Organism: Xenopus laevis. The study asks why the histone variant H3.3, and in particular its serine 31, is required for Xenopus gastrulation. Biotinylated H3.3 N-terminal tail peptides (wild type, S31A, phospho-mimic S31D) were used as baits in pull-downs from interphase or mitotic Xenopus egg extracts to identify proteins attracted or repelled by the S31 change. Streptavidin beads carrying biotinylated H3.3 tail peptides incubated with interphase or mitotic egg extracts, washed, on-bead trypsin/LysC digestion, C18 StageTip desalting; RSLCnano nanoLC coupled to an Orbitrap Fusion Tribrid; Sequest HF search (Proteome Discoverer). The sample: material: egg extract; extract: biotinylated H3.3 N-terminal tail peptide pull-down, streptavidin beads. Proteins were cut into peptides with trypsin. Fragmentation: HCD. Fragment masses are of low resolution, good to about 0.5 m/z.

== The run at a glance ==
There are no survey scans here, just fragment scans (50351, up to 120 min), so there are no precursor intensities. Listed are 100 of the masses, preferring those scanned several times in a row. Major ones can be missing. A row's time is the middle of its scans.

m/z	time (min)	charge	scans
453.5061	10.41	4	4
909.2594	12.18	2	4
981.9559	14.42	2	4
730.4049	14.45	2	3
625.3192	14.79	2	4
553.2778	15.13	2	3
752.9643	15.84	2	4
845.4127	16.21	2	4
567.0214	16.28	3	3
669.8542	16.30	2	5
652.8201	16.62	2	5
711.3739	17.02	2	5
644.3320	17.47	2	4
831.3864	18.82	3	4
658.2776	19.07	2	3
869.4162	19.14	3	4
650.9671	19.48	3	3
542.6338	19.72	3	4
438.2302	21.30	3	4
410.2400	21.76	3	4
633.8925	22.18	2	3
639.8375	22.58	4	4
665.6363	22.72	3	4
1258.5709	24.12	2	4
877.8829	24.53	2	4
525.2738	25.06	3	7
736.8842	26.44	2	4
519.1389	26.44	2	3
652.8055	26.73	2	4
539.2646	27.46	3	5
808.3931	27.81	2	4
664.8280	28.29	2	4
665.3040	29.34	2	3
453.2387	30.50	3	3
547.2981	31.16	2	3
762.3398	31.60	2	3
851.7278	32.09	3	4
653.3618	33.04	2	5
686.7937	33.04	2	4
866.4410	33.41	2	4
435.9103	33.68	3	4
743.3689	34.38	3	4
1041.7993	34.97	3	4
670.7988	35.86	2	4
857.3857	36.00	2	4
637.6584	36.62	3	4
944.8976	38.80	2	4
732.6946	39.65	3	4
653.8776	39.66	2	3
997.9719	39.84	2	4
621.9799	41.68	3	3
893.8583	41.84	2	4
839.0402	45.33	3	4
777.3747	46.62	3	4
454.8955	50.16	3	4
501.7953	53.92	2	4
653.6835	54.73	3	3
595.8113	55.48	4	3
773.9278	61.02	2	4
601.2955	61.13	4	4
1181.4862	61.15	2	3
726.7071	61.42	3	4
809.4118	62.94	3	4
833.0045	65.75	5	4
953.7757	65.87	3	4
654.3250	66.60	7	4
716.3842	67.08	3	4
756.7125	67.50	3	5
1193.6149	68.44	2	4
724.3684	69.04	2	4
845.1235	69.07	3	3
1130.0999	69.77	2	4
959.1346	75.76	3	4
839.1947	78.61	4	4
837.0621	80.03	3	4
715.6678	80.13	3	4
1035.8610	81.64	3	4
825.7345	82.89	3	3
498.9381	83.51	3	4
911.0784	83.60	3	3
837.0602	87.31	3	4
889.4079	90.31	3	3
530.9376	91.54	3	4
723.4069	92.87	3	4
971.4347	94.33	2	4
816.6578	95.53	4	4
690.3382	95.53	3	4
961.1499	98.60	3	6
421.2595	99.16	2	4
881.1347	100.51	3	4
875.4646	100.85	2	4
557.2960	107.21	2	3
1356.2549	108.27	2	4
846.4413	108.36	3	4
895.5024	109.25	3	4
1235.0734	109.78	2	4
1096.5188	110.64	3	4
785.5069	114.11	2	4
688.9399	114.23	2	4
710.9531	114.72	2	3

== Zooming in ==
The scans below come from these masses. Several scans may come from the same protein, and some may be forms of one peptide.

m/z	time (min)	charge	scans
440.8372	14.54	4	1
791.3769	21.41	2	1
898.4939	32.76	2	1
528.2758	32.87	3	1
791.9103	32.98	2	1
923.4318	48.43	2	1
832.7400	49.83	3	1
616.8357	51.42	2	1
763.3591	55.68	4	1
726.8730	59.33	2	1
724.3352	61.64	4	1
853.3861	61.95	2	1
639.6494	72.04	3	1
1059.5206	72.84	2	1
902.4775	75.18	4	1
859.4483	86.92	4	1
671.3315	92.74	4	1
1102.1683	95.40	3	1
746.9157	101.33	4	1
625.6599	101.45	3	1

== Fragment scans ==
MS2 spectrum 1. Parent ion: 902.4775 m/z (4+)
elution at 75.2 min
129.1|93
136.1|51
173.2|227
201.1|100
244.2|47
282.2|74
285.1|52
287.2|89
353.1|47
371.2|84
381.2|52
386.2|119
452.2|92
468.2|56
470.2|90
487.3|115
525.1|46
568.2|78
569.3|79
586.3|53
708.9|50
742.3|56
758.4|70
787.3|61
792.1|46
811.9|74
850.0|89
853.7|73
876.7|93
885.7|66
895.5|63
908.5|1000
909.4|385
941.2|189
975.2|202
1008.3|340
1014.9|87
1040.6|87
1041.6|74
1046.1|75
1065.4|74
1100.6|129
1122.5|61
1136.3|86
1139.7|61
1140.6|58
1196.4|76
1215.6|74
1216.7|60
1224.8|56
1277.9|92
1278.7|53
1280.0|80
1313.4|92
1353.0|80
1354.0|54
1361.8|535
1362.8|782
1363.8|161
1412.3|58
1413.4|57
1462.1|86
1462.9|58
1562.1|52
What it could be: {"TVTNAVVTVPAYFNDSQRQATKDAGTISGLNVLR": "90%"}
Peak labels: [(136.1, "Y immonium"), (173.2, "a2"), (201.1, "b2"), (470.2, "b5-17"), (487.3, "b5"), (568.2, "b6-18"), (569.3, "b6-17"), (586.3, "b6"), (885.7, "b9"), (895.5, "b17-18^2"), (908.5, "y25^3"), (941.2, "y26^3"), (975.2, "y27^3"), (1008.3, "y19^2"), (1065.4, "y20^2"), (1100.6, "y11"), (1122.5, "y21^2"), (1136.3, "y32^3"), (1215.6, "y12"), (1277.9, "y23^2"), (1313.4, "y24^2"), (1361.8, "y25^2"), (1462.1, "y27^2")]

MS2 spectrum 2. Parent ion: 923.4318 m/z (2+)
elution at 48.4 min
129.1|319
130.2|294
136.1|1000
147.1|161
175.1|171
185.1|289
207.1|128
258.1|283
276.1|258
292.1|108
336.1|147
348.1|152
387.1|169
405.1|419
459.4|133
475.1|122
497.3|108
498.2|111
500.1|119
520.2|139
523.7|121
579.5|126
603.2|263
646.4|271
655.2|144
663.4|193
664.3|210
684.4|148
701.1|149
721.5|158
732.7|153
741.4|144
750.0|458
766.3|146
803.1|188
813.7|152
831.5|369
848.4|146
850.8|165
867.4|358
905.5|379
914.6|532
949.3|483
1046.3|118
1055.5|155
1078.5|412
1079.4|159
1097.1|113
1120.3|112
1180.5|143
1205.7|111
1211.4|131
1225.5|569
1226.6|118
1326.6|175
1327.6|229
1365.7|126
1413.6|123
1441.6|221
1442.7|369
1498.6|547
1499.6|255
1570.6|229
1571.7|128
What it could be: {"(+42.01)-AAYGDTFESTRSIEEK": "99%"}
Peak labels: [(129.1, "y1-18"), (136.1, "Y immonium"), (147.1, "y1"), (185.1, "b2"), (258.1, "y2-18"), (276.1, "y2"), (348.1, "b3"), (387.1, "b4-18 or y3-18"), (405.1, "y3 or b4"), (520.2, "b5"), (603.2, "b6-18"), (721.5, "y12^2 or b13^2"), (750.0, "y13^2"), (831.5, "y14^2"), (914.6, "precursor-18^2"), (949.3, "y8"), (1078.5, "y9"), (1079.4, "y9 isotope"), (1225.5, "y10"), (1226.6, "y10 isotope"), (1326.6, "y11"), (1413.6, "a13"), (1441.6, "y12 or b13"), (1498.6, "y13"), (1499.6, "y13 isotope"), (1570.6, "b14"), (1571.7, "b14 isotope")]

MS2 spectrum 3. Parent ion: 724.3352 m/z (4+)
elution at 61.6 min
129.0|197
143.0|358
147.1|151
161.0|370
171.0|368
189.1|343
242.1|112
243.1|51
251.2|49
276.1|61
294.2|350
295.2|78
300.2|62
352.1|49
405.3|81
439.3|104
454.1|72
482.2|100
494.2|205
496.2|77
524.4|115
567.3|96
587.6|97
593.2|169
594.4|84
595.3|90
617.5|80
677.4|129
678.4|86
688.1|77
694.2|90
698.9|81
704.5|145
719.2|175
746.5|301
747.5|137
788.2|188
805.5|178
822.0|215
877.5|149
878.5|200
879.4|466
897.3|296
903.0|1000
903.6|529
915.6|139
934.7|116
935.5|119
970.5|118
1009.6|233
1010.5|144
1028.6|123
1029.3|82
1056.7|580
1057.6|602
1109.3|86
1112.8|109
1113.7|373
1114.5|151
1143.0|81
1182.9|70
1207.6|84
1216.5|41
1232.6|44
What it could be: {"STAGDTHLGGEDFDNRMVNHFVAEFK": "99%"}
Peak labels: [(129.0, "y1-18"), (147.1, "y1"), (161.0, "a2"), (171.0, "b2-18"), (189.1, "b2"), (242.1, "b3-18"), (276.1, "y2-18"), (294.2, "y2"), (300.2, "b4-17"), (405.3, "y3-18"), (439.3, "y7^2"), (494.2, "y4"), (496.2, "y8^2"), (593.2, "y5"), (594.4, "y5 isotope"), (746.5, "y12^2"), (788.2, "y20^3"), (822.0, "y21^3"), (877.5, "y7 or y14^2"), (879.4, "y23^3 or b10-18"), (897.3, "b10"), (903.0, "b17^2"), (1009.6, "b19^2"), (1056.7, "y18^2"), (1232.6, "y21^2")]

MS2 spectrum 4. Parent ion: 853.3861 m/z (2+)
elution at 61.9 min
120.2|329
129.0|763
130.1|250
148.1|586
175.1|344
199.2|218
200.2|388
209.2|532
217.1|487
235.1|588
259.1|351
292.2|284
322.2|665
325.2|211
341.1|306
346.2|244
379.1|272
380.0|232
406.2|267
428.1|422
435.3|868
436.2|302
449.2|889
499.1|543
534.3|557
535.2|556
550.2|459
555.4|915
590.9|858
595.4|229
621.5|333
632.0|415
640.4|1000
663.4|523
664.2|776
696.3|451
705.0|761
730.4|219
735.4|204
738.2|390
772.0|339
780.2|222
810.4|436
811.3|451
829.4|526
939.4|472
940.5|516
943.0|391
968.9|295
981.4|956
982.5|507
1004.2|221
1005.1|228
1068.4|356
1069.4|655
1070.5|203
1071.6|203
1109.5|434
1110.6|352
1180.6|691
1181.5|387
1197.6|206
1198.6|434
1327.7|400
What it could be: no confident match

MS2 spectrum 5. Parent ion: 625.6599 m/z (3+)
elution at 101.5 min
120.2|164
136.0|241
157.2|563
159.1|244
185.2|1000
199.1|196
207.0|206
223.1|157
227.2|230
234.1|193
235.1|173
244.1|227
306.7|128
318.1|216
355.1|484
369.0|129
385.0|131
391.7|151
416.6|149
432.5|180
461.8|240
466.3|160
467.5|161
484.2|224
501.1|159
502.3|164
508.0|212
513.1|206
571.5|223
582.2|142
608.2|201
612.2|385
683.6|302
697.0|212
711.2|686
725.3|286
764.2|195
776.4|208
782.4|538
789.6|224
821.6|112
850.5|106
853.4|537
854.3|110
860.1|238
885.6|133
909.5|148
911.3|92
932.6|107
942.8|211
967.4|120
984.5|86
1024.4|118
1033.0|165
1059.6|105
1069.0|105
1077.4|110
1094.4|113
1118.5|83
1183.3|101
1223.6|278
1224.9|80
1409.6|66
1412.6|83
What it could be: {"ALIPAWEQLAASFQDSK": "99%"}
Peak labels: [(120.2, "F immonium"), (157.2, "a2"), (159.1, "W immonium"), (185.2, "b2"), (234.1, "y2"), (466.3, "b5"), (484.2, "y9^2"), (612.2, "y11^2"), (711.2, "y6"), (782.4, "y7"), (789.6, "y14^2"), (821.6, "b15^2"), (853.4, "y8"), (854.3, "y8 isotope"), (909.5, "b8"), (1223.6, "y11"), (1409.6, "y12")]

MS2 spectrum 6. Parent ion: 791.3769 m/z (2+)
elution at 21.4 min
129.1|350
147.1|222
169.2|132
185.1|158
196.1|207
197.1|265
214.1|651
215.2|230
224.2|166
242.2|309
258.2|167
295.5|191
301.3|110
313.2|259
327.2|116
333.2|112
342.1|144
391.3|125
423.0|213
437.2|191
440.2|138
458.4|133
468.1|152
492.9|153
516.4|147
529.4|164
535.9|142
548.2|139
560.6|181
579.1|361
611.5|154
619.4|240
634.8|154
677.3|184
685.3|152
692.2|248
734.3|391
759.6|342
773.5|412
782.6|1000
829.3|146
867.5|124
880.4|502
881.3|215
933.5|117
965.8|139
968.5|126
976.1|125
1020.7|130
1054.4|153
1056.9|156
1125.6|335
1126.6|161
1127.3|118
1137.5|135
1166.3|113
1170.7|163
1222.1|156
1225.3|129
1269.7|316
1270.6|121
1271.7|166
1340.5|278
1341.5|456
What it could be: {"QLAGSNMSTLEESSK": "99%"}
Peak labels: [(129.1, "y1-18"), (147.1, "y1"), (214.1, "a2"), (224.2, "b2-18"), (242.2, "b2"), (313.2, "b3"), (342.1, "a4"), (440.2, "b5-17"), (579.1, "y5"), (685.3, "b7-17"), (692.2, "y6"), (782.6, "precursor-18^2"), (880.4, "y8"), (881.3, "y8 isotope"), (1125.6, "y10"), (1126.6, "y10 isotope"), (1269.7, "y12"), (1270.6, "y12 isotope"), (1340.5, "y13")]

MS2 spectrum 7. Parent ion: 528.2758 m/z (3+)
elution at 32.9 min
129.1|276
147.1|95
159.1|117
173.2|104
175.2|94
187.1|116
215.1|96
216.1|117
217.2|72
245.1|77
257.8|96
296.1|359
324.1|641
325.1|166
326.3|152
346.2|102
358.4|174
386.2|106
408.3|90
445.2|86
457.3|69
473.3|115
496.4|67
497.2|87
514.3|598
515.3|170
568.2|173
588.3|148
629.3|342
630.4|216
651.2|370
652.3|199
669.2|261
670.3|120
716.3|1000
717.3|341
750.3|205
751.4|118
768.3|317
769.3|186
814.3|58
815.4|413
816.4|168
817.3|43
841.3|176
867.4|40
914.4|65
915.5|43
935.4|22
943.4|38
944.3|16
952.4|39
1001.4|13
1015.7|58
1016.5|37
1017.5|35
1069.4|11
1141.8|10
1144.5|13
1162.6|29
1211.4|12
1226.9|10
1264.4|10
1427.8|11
What it could be: {"HWPFTVVSDGGRPK": "99%"}
Peak labels: [(129.1, "y1-18"), (147.1, "y1"), (159.1, "W immonium"), (257.8, "y5^2"), (296.1, "a2"), (324.1, "b2"), (358.4, "y7^2"), (408.3, "y8^2"), (457.3, "y4"), (496.4, "y5-18"), (497.2, "y5-17"), (514.3, "y5"), (515.3, "y5 isotope"), (568.2, "b4"), (629.3, "y6"), (651.2, "b5-18"), (652.3, "b5-18 isotope"), (669.2, "b5"), (716.3, "y7"), (717.3, "y7 isotope"), (750.3, "b6-18"), (751.4, "b6-18 isotope"), (768.3, "b6"), (769.3, "b6 isotope"), (815.4, "y8"), (816.4, "y8 isotope"), (867.4, "b7"), (914.4, "y9"), (915.5, "y9 isotope"), (1015.7, "y10"), (1016.5, "y10 isotope"), (1069.4, "b9"), (1162.6, "y11")]

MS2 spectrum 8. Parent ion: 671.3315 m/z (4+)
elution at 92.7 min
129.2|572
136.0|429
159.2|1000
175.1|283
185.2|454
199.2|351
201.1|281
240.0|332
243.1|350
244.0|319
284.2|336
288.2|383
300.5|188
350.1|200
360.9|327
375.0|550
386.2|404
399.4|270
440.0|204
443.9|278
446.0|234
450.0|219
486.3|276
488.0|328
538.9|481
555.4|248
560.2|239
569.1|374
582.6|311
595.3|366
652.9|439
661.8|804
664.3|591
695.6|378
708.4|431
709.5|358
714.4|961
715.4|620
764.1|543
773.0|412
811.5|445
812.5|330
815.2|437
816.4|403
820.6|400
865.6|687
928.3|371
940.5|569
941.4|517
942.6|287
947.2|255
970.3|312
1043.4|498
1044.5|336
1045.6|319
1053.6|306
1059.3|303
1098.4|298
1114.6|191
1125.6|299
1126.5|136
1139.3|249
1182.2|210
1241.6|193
What it could be: {"SVGSLQQDLDLVSSEAIECISSHHK": "99%"}
Peak labels: [(129.2, "y1-18"), (159.2, "a2"), (284.2, "y2"), (555.4, "b6-17"), (595.3, "y5"), (708.4, "y6"), (714.4, "y13^2"), (764.1, "y14^2"), (811.5, "y7"), (820.6, "y15^2"), (940.5, "y8"), (1053.6, "y9")]

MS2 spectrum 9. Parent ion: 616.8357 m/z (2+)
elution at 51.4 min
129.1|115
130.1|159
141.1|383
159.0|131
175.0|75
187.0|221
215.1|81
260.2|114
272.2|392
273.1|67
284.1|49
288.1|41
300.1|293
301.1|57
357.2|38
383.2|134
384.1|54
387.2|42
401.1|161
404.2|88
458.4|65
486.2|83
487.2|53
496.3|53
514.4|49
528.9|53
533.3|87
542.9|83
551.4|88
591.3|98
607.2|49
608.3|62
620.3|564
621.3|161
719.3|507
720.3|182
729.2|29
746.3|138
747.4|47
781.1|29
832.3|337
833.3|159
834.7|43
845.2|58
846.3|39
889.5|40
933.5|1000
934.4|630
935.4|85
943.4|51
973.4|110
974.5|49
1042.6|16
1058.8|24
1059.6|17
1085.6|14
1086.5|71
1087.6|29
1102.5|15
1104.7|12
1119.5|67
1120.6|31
What it could be: {"LWTLVSEQTR": "99%"}
Peak labels: [(159.0, "W immonium"), (175.0, "y1"), (272.2, "a2"), (300.1, "b2"), (383.2, "b3-18"), (387.2, "y3-17"), (401.1, "b3"), (404.2, "y3"), (486.2, "a4"), (496.3, "b4-18"), (514.4, "b4"), (533.3, "y4"), (551.4, "y9-18^2"), (620.3, "y5"), (621.3, "y5 isotope"), (719.3, "y6"), (720.3, "y6 isotope"), (832.3, "y7"), (833.3, "y7 isotope"), (933.5, "y8"), (934.4, "y8 isotope"), (1119.5, "y9"), (1120.6, "y9 isotope")]

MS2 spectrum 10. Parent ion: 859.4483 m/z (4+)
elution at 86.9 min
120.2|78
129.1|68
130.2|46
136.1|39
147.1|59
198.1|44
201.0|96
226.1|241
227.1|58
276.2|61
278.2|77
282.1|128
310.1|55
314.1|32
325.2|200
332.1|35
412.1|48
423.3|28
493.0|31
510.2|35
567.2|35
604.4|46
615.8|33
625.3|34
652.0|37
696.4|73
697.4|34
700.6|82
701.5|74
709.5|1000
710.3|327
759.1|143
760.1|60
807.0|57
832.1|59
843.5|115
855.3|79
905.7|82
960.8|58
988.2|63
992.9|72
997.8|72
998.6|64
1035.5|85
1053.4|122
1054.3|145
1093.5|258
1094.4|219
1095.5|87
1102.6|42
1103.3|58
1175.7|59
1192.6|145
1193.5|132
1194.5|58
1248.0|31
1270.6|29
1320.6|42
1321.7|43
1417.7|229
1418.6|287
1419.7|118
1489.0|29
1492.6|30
What it could be: {"SLLILQASAVIYTAAQFSPAKTYEDWWAYK": "60%"}
Peak labels: [(120.2, "F immonium"), (129.1, "y1-18"), (136.1, "Y immonium"), (147.1, "y1"), (201.0, "b2"), (310.1, "y2"), (314.1, "b3"), (567.2, "y4"), (960.8, "y15^2"), (988.2, "b19^2"), (1035.5, "y27-18^3")]

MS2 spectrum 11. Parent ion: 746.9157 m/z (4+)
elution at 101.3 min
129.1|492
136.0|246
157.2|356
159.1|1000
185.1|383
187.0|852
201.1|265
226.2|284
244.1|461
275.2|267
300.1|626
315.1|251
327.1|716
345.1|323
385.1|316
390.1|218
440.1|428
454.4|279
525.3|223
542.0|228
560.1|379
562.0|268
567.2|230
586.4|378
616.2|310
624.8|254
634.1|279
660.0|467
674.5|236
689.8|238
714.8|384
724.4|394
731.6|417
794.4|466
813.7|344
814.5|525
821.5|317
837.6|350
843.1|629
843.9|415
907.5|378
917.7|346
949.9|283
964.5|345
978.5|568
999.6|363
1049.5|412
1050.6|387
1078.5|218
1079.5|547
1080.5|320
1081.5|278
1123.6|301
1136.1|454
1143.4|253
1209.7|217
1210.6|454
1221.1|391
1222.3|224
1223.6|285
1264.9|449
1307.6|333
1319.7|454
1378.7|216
What it could be: {"DAGTISGLNVLRIINEPTAAAIAYGLDKK": "99%"}
Peak labels: [(129.1, "y1-18"), (136.0, "Y immonium"), (159.1, "a2"), (187.0, "b2"), (244.1, "b3"), (275.2, "y2"), (327.1, "b4-18"), (345.1, "b4"), (390.1, "y3"), (440.1, "b5-18"), (454.4, "y8^2"), (525.3, "y10^2"), (660.0, "y13^2"), (724.4, "y14^2"), (794.4, "y7"), (843.1, "y24^3"), (907.5, "y8"), (978.5, "y9"), (1049.5, "y10"), (1078.5, "y20^2"), (1136.1, "y21^2"), (1221.1, "y23^2")]

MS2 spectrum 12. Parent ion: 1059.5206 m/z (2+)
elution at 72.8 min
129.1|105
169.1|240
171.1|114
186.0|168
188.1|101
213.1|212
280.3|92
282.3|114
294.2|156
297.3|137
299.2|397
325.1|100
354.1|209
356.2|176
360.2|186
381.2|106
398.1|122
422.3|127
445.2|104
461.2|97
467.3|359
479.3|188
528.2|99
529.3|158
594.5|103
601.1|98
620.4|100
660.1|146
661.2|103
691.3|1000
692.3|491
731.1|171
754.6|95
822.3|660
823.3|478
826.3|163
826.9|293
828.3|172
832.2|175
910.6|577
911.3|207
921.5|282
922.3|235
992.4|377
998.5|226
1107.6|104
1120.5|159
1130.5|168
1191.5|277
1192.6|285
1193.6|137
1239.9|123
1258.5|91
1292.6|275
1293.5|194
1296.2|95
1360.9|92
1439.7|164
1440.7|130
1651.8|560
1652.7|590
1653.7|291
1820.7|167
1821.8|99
What it could be: {"IGQPAPDFTAQAVMPDGQFK": "99%"}
Peak labels: [(129.1, "y1-18"), (171.1, "b2"), (282.3, "b3-17"), (294.2, "y2"), (299.2, "b3"), (422.3, "y3"), (461.2, "y4-18"), (467.3, "b5"), (479.3, "y4"), (691.3, "y6"), (692.3, "y6 isotope"), (822.3, "y7"), (826.3, "b8 or y15^2"), (910.6, "y17^2"), (921.5, "y8"), (992.4, "y9"), (998.5, "b10"), (1120.5, "y10"), (1191.5, "y11"), (1292.6, "y12"), (1293.5, "y12 isotope"), (1439.7, "y13"), (1440.7, "y13 isotope"), (1651.8, "y15"), (1652.7, "y15 isotope")]

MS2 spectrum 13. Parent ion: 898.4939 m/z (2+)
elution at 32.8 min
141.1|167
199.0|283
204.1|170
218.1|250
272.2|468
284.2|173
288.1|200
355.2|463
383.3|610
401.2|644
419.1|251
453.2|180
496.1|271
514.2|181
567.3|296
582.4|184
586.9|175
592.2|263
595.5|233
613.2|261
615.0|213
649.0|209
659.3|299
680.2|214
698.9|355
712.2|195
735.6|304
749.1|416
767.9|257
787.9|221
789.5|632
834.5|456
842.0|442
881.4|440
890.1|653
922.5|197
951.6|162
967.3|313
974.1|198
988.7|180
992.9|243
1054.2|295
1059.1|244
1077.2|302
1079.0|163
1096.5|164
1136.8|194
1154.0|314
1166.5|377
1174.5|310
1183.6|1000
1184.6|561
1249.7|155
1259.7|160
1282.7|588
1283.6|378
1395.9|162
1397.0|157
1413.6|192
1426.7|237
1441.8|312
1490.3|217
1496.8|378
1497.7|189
Relative to scan 9, the neutral mass is about 563.32 Da heavier. Shared peaks include scan 9's b3 and b4. Moved by the same mass: that scan's y4 to 1096.5 (y9 here), y5 to 1183.6 (y10 here), y6 to 1282.7 (y11 here), y7 to 1395.9 (y12 here), y8 to 1496.8 (y13 here).
What it could be: {"LWTLVSEQTRLNHAK": "99%"}
Peak labels: [(218.1, "y2"), (272.2, "a2"), (355.2, "y3"), (383.3, "b3-18"), (401.2, "b3"), (514.2, "b4"), (582.4, "y5"), (595.5, "b5-18"), (749.1, "y13^2"), (842.0, "y14^2"), (1096.5, "y9"), (1183.6, "y10"), (1184.6, "y10 isotope"), (1282.7, "y11"), (1283.6, "y11 isotope"), (1395.9, "y12"), (1397.0, "y12 isotope"), (1441.8, "b12"), (1496.8, "y13"), (1497.7, "y13 isotope")]

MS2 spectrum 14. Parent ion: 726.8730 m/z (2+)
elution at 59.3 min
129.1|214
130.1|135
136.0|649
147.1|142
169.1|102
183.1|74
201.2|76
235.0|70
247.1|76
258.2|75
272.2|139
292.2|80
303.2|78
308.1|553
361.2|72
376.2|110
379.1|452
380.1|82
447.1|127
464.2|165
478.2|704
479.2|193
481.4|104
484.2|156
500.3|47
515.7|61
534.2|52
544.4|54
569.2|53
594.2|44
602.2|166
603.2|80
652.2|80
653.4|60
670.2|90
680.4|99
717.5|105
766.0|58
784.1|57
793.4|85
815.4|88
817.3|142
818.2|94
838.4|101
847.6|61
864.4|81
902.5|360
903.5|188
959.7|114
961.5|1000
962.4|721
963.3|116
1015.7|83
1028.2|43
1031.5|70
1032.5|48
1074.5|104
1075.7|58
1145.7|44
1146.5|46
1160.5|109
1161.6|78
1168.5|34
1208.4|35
What it could be: {"SGYALPALSDPAYK": "99%"}
Peak labels: [(129.1, "y1-18"), (136.0, "Y immonium"), (147.1, "y1"), (292.2, "y2-18"), (308.1, "b3"), (361.2, "b4-18"), (379.1, "b4"), (380.1, "b4 isotope"), (464.2, "a5"), (478.2, "y4"), (479.2, "y4 isotope"), (481.4, "y9^2"), (680.4, "y6"), (793.4, "y7"), (864.4, "y8"), (961.5, "y9"), (962.4, "y9 isotope"), (1074.5, "y10"), (1145.7, "y11")]

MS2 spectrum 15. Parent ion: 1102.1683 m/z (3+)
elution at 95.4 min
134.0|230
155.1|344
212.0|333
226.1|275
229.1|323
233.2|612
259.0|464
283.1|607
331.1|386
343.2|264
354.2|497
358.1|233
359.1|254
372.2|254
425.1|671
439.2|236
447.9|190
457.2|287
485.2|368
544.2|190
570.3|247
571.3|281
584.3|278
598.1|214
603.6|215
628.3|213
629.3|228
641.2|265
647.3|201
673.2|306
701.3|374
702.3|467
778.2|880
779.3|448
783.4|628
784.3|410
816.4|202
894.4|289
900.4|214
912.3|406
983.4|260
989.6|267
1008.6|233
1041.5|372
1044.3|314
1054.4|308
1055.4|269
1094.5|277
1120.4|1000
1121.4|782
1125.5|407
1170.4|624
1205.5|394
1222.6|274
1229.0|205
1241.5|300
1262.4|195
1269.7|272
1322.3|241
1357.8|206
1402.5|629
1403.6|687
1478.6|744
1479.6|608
What it could be: {"LYQGAGGMPGGMPGGFPGAGAAPSGGASSGPTIEEVD": "60%"}
Peak labels: [(134.0, "y1"), (233.2, "y2"), (629.3, "b7-18"), (647.3, "b7"), (778.2, "b8"), (779.3, "b8 isotope"), (1044.3, "b24^2"), (1120.4, "b12"), (1121.4, "b12 isotope"), (1402.5, "y15"), (1403.6, "y15 isotope"), (1478.6, "b16"), (1479.6, "b16 isotope")]

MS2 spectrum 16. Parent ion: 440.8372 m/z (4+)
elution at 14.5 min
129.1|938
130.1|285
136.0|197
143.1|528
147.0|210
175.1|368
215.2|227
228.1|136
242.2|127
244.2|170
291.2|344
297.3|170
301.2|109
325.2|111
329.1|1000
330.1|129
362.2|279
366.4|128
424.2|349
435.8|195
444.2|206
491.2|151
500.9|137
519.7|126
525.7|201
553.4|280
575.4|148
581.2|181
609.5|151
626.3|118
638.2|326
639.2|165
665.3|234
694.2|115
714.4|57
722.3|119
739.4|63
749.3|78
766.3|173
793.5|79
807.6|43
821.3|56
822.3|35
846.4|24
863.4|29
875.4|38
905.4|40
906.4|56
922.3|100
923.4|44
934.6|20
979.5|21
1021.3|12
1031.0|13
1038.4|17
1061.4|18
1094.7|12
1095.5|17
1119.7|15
What it could be: not identified

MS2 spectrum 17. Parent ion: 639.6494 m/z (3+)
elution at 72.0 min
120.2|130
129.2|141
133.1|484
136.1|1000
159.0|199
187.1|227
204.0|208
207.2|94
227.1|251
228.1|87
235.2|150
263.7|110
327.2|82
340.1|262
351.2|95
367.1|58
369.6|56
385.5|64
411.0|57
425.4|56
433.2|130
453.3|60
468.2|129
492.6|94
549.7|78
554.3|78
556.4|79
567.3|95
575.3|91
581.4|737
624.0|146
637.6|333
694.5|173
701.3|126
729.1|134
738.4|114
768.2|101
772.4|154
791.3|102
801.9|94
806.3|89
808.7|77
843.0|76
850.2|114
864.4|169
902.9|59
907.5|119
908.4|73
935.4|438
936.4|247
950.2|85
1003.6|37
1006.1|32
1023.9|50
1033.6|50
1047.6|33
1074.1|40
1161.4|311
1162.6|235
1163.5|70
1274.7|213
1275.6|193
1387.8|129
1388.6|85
What it could be: {"SPMIDNPDYQGIWKPR": "45%"}
Peak labels: [(136.1, "Y immonium"), (159.0, "W immonium"), (581.4, "b10^2"), (738.4, "b7-17 or y6-18"), (801.9, "y13^2"), (1033.6, "b9"), (1047.6, "y8"), (1161.4, "b10")]

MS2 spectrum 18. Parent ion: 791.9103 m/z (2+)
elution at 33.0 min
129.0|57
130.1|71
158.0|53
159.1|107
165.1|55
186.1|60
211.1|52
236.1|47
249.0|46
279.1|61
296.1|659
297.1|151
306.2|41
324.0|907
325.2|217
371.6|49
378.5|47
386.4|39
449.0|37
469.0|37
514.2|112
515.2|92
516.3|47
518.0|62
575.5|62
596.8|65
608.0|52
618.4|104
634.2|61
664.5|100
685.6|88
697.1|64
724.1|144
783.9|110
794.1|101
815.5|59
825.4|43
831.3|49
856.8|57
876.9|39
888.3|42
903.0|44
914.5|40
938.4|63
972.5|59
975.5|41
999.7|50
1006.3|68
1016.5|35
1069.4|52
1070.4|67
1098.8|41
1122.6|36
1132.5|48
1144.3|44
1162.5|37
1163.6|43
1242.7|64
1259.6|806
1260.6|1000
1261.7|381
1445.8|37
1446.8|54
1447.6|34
Same neutral mass as scan 7, at another charge and at about the same time. Recurring here: scan 7's b2, b9, y5, y8, y9 and y11.
What it could be: {"HWPFTVVSDGGRPK": "90%"}
Peak labels: [(129.0, "y1-18"), (130.1, "y1-17"), (159.1, "W immonium"), (296.1, "a2"), (306.2, "b2-18"), (324.0, "b2"), (514.2, "y5"), (783.9, "precursor-17^2"), (815.5, "y8"), (914.5, "y9"), (1069.4, "b9"), (1162.5, "y11"), (1242.7, "y12-17"), (1259.6, "y12"), (1445.8, "y13")]

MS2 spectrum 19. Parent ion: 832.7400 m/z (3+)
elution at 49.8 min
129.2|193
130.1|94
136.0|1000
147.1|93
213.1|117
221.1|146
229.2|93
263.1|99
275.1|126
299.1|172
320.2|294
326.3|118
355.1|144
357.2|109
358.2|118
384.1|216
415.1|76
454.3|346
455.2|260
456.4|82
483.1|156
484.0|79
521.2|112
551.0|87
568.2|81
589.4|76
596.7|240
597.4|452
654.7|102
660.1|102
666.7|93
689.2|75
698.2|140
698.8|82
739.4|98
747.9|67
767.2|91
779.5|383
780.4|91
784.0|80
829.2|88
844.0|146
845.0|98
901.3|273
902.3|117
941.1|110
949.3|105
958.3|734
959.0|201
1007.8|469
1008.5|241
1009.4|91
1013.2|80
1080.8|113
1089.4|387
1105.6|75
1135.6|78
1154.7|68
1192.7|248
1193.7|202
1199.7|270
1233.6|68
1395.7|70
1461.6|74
What it could be: {"VGYYVNNEYSDPELRENPPLK": "99%"}
Peak labels: [(129.2, "a2 or y1-18"), (136.0, "Y immonium"), (147.1, "y1"), (320.2, "b3"), (357.2, "y3"), (454.3, "y4"), (483.1, "b4"), (568.2, "y5"), (596.7, "y10^2"), (654.7, "y11^2"), (698.2, "y12^2"), (779.5, "y13^2"), (844.0, "y14^2"), (901.3, "y15^2"), (958.3, "y16^2"), (1007.8, "y17^2"), (1089.4, "y18^2"), (1192.7, "y10"), (1193.7, "y10 isotope")]

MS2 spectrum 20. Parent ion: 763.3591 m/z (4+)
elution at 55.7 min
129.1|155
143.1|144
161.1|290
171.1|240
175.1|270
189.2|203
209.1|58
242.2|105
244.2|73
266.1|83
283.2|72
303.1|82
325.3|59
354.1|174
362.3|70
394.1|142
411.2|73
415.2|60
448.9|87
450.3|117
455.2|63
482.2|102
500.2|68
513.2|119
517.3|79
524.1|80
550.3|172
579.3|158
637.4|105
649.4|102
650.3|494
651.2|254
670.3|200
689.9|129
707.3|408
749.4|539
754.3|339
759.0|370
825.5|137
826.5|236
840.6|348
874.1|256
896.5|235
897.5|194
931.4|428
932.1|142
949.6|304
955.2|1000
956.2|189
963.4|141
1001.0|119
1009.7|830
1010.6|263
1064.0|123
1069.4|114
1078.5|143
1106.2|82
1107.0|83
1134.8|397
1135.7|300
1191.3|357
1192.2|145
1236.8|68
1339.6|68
Compared with scan 3, the neutral mass is about 156.10 Da heavier. The peaks in common include scan 3's b2 and b19^2. Shifted by that mass, divided by the ion's charge: that scan's y1 to 303.1 (y2 here), y2 to 450.3 (y3 here), y4 to 650.3 (y5 here), y5 to 749.4 (y6 here), y7^2 to 517.3 (y8^2 here).
What it could be: {"STAGDTHLGGEDFDNRMVNHFVAEFKR": "99%"}
Peak labels: [(161.1, "a2"), (171.1, "b2-18"), (175.1, "y1"), (189.2, "b2"), (242.2, "b3-18"), (303.1, "y2"), (415.2, "b5-17"), (448.9, "y7^2"), (450.3, "y3"), (517.3, "y8^2"), (550.3, "y13^3"), (579.3, "y4"), (637.4, "y15^3"), (650.3, "y5"), (651.2, "y5 isotope"), (670.3, "b7"), (749.4, "y6"), (759.0, "precursor-18^4"), (840.6, "b9 or y21^3"), (874.1, "y22^3"), (896.5, "y7"), (931.4, "y24^3"), (955.2, "y25^3 or y15^2"), (1009.7, "b19^2"), (1106.2, "y18^2"), (1134.8, "y19^2"), (1191.3, "y20^2"), (1236.8, "b23^2")]

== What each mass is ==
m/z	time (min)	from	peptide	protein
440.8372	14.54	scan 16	unassigned	-
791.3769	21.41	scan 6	QLAGSNMSTLEESSK	kif11-b (or a close relative)
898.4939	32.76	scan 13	LWTLVSEQTRLNHAK	rpl27a
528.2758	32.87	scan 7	HWPFTVVSDGGRPK	hspa8.L
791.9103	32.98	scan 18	HWPFTVVSDGGRPK	hspa8.L
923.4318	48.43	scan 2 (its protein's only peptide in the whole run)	(+42.01)-AAYGDTFESTRSIEEK	cwf19l2.L (rests on one peptide)
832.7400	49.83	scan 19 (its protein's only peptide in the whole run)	VGYYVNNEYSDPELRENPPLK	asf1ab (rests on one peptide)
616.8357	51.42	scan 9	LWTLVSEQTR	rpl27a
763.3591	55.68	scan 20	STAGDTHLGGEDFDNRMVNHFVAEFKR	hspa8.L
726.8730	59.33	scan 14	SGYALPALSDPAYK	ecd.S
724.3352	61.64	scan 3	STAGDTHLGGEDFDNRMVNHFVAEFK	hspa8.L
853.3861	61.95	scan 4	unassigned	-
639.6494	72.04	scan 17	SPMIDNPDYQGIWKPR (only a guess)	canx.L, if the peptide is right
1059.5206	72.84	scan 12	IGQPAPDFTAQAVMPDGQFK	prdx1.S
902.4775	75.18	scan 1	TVTNAVVTVPAYFNDSQRQATKDAGTISGLNVLR	hspa8.L
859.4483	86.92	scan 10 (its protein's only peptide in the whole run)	SLLILQASAVIYTAAQFSPAKTYEDWWAYK (uncertain)	Carbonic anhydrase-related protein 11 (A0A974CD46), if the peptide is right (rests on one peptide)
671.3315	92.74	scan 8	SVGSLQQDLDLVSSEAIECISSHHK	kif11-b
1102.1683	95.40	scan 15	LYQGAGGMPGGMPGGFPGAGAAPSGGASSGPTIEEVD (uncertain)	hspa8.L, if the peptide is right
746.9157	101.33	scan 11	DAGTISGLNVLRIINEPTAAAIAYGLDKK	hspa8.L
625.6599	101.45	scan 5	ALIPAWEQLAASFQDSK	txndc5.S

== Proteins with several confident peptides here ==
- Scans 1, 3, 7, 11, 18 and 20: 5 peptides of Heat shock 70 kDa protein (hspa8.L, Q7ZTK6). These scans cover residues 89-102, 138-188 and 221-247 of its 646 residues. Scan 15 may belong here too.
- Scans 6 and 8: 2 peptides of Kinesin-like protein KIF11-B (kif11-b, P28025). These scans cover residues 757-781 and 796-810 of its 1067 residues. 1 of the peptides could also come from a close relative.
- Scans 9 and 13: 2 peptides of Large ribosomal subunit protein uL15 (rpl27a, P47830). These scans cover residues 78-92 of its 148 residues.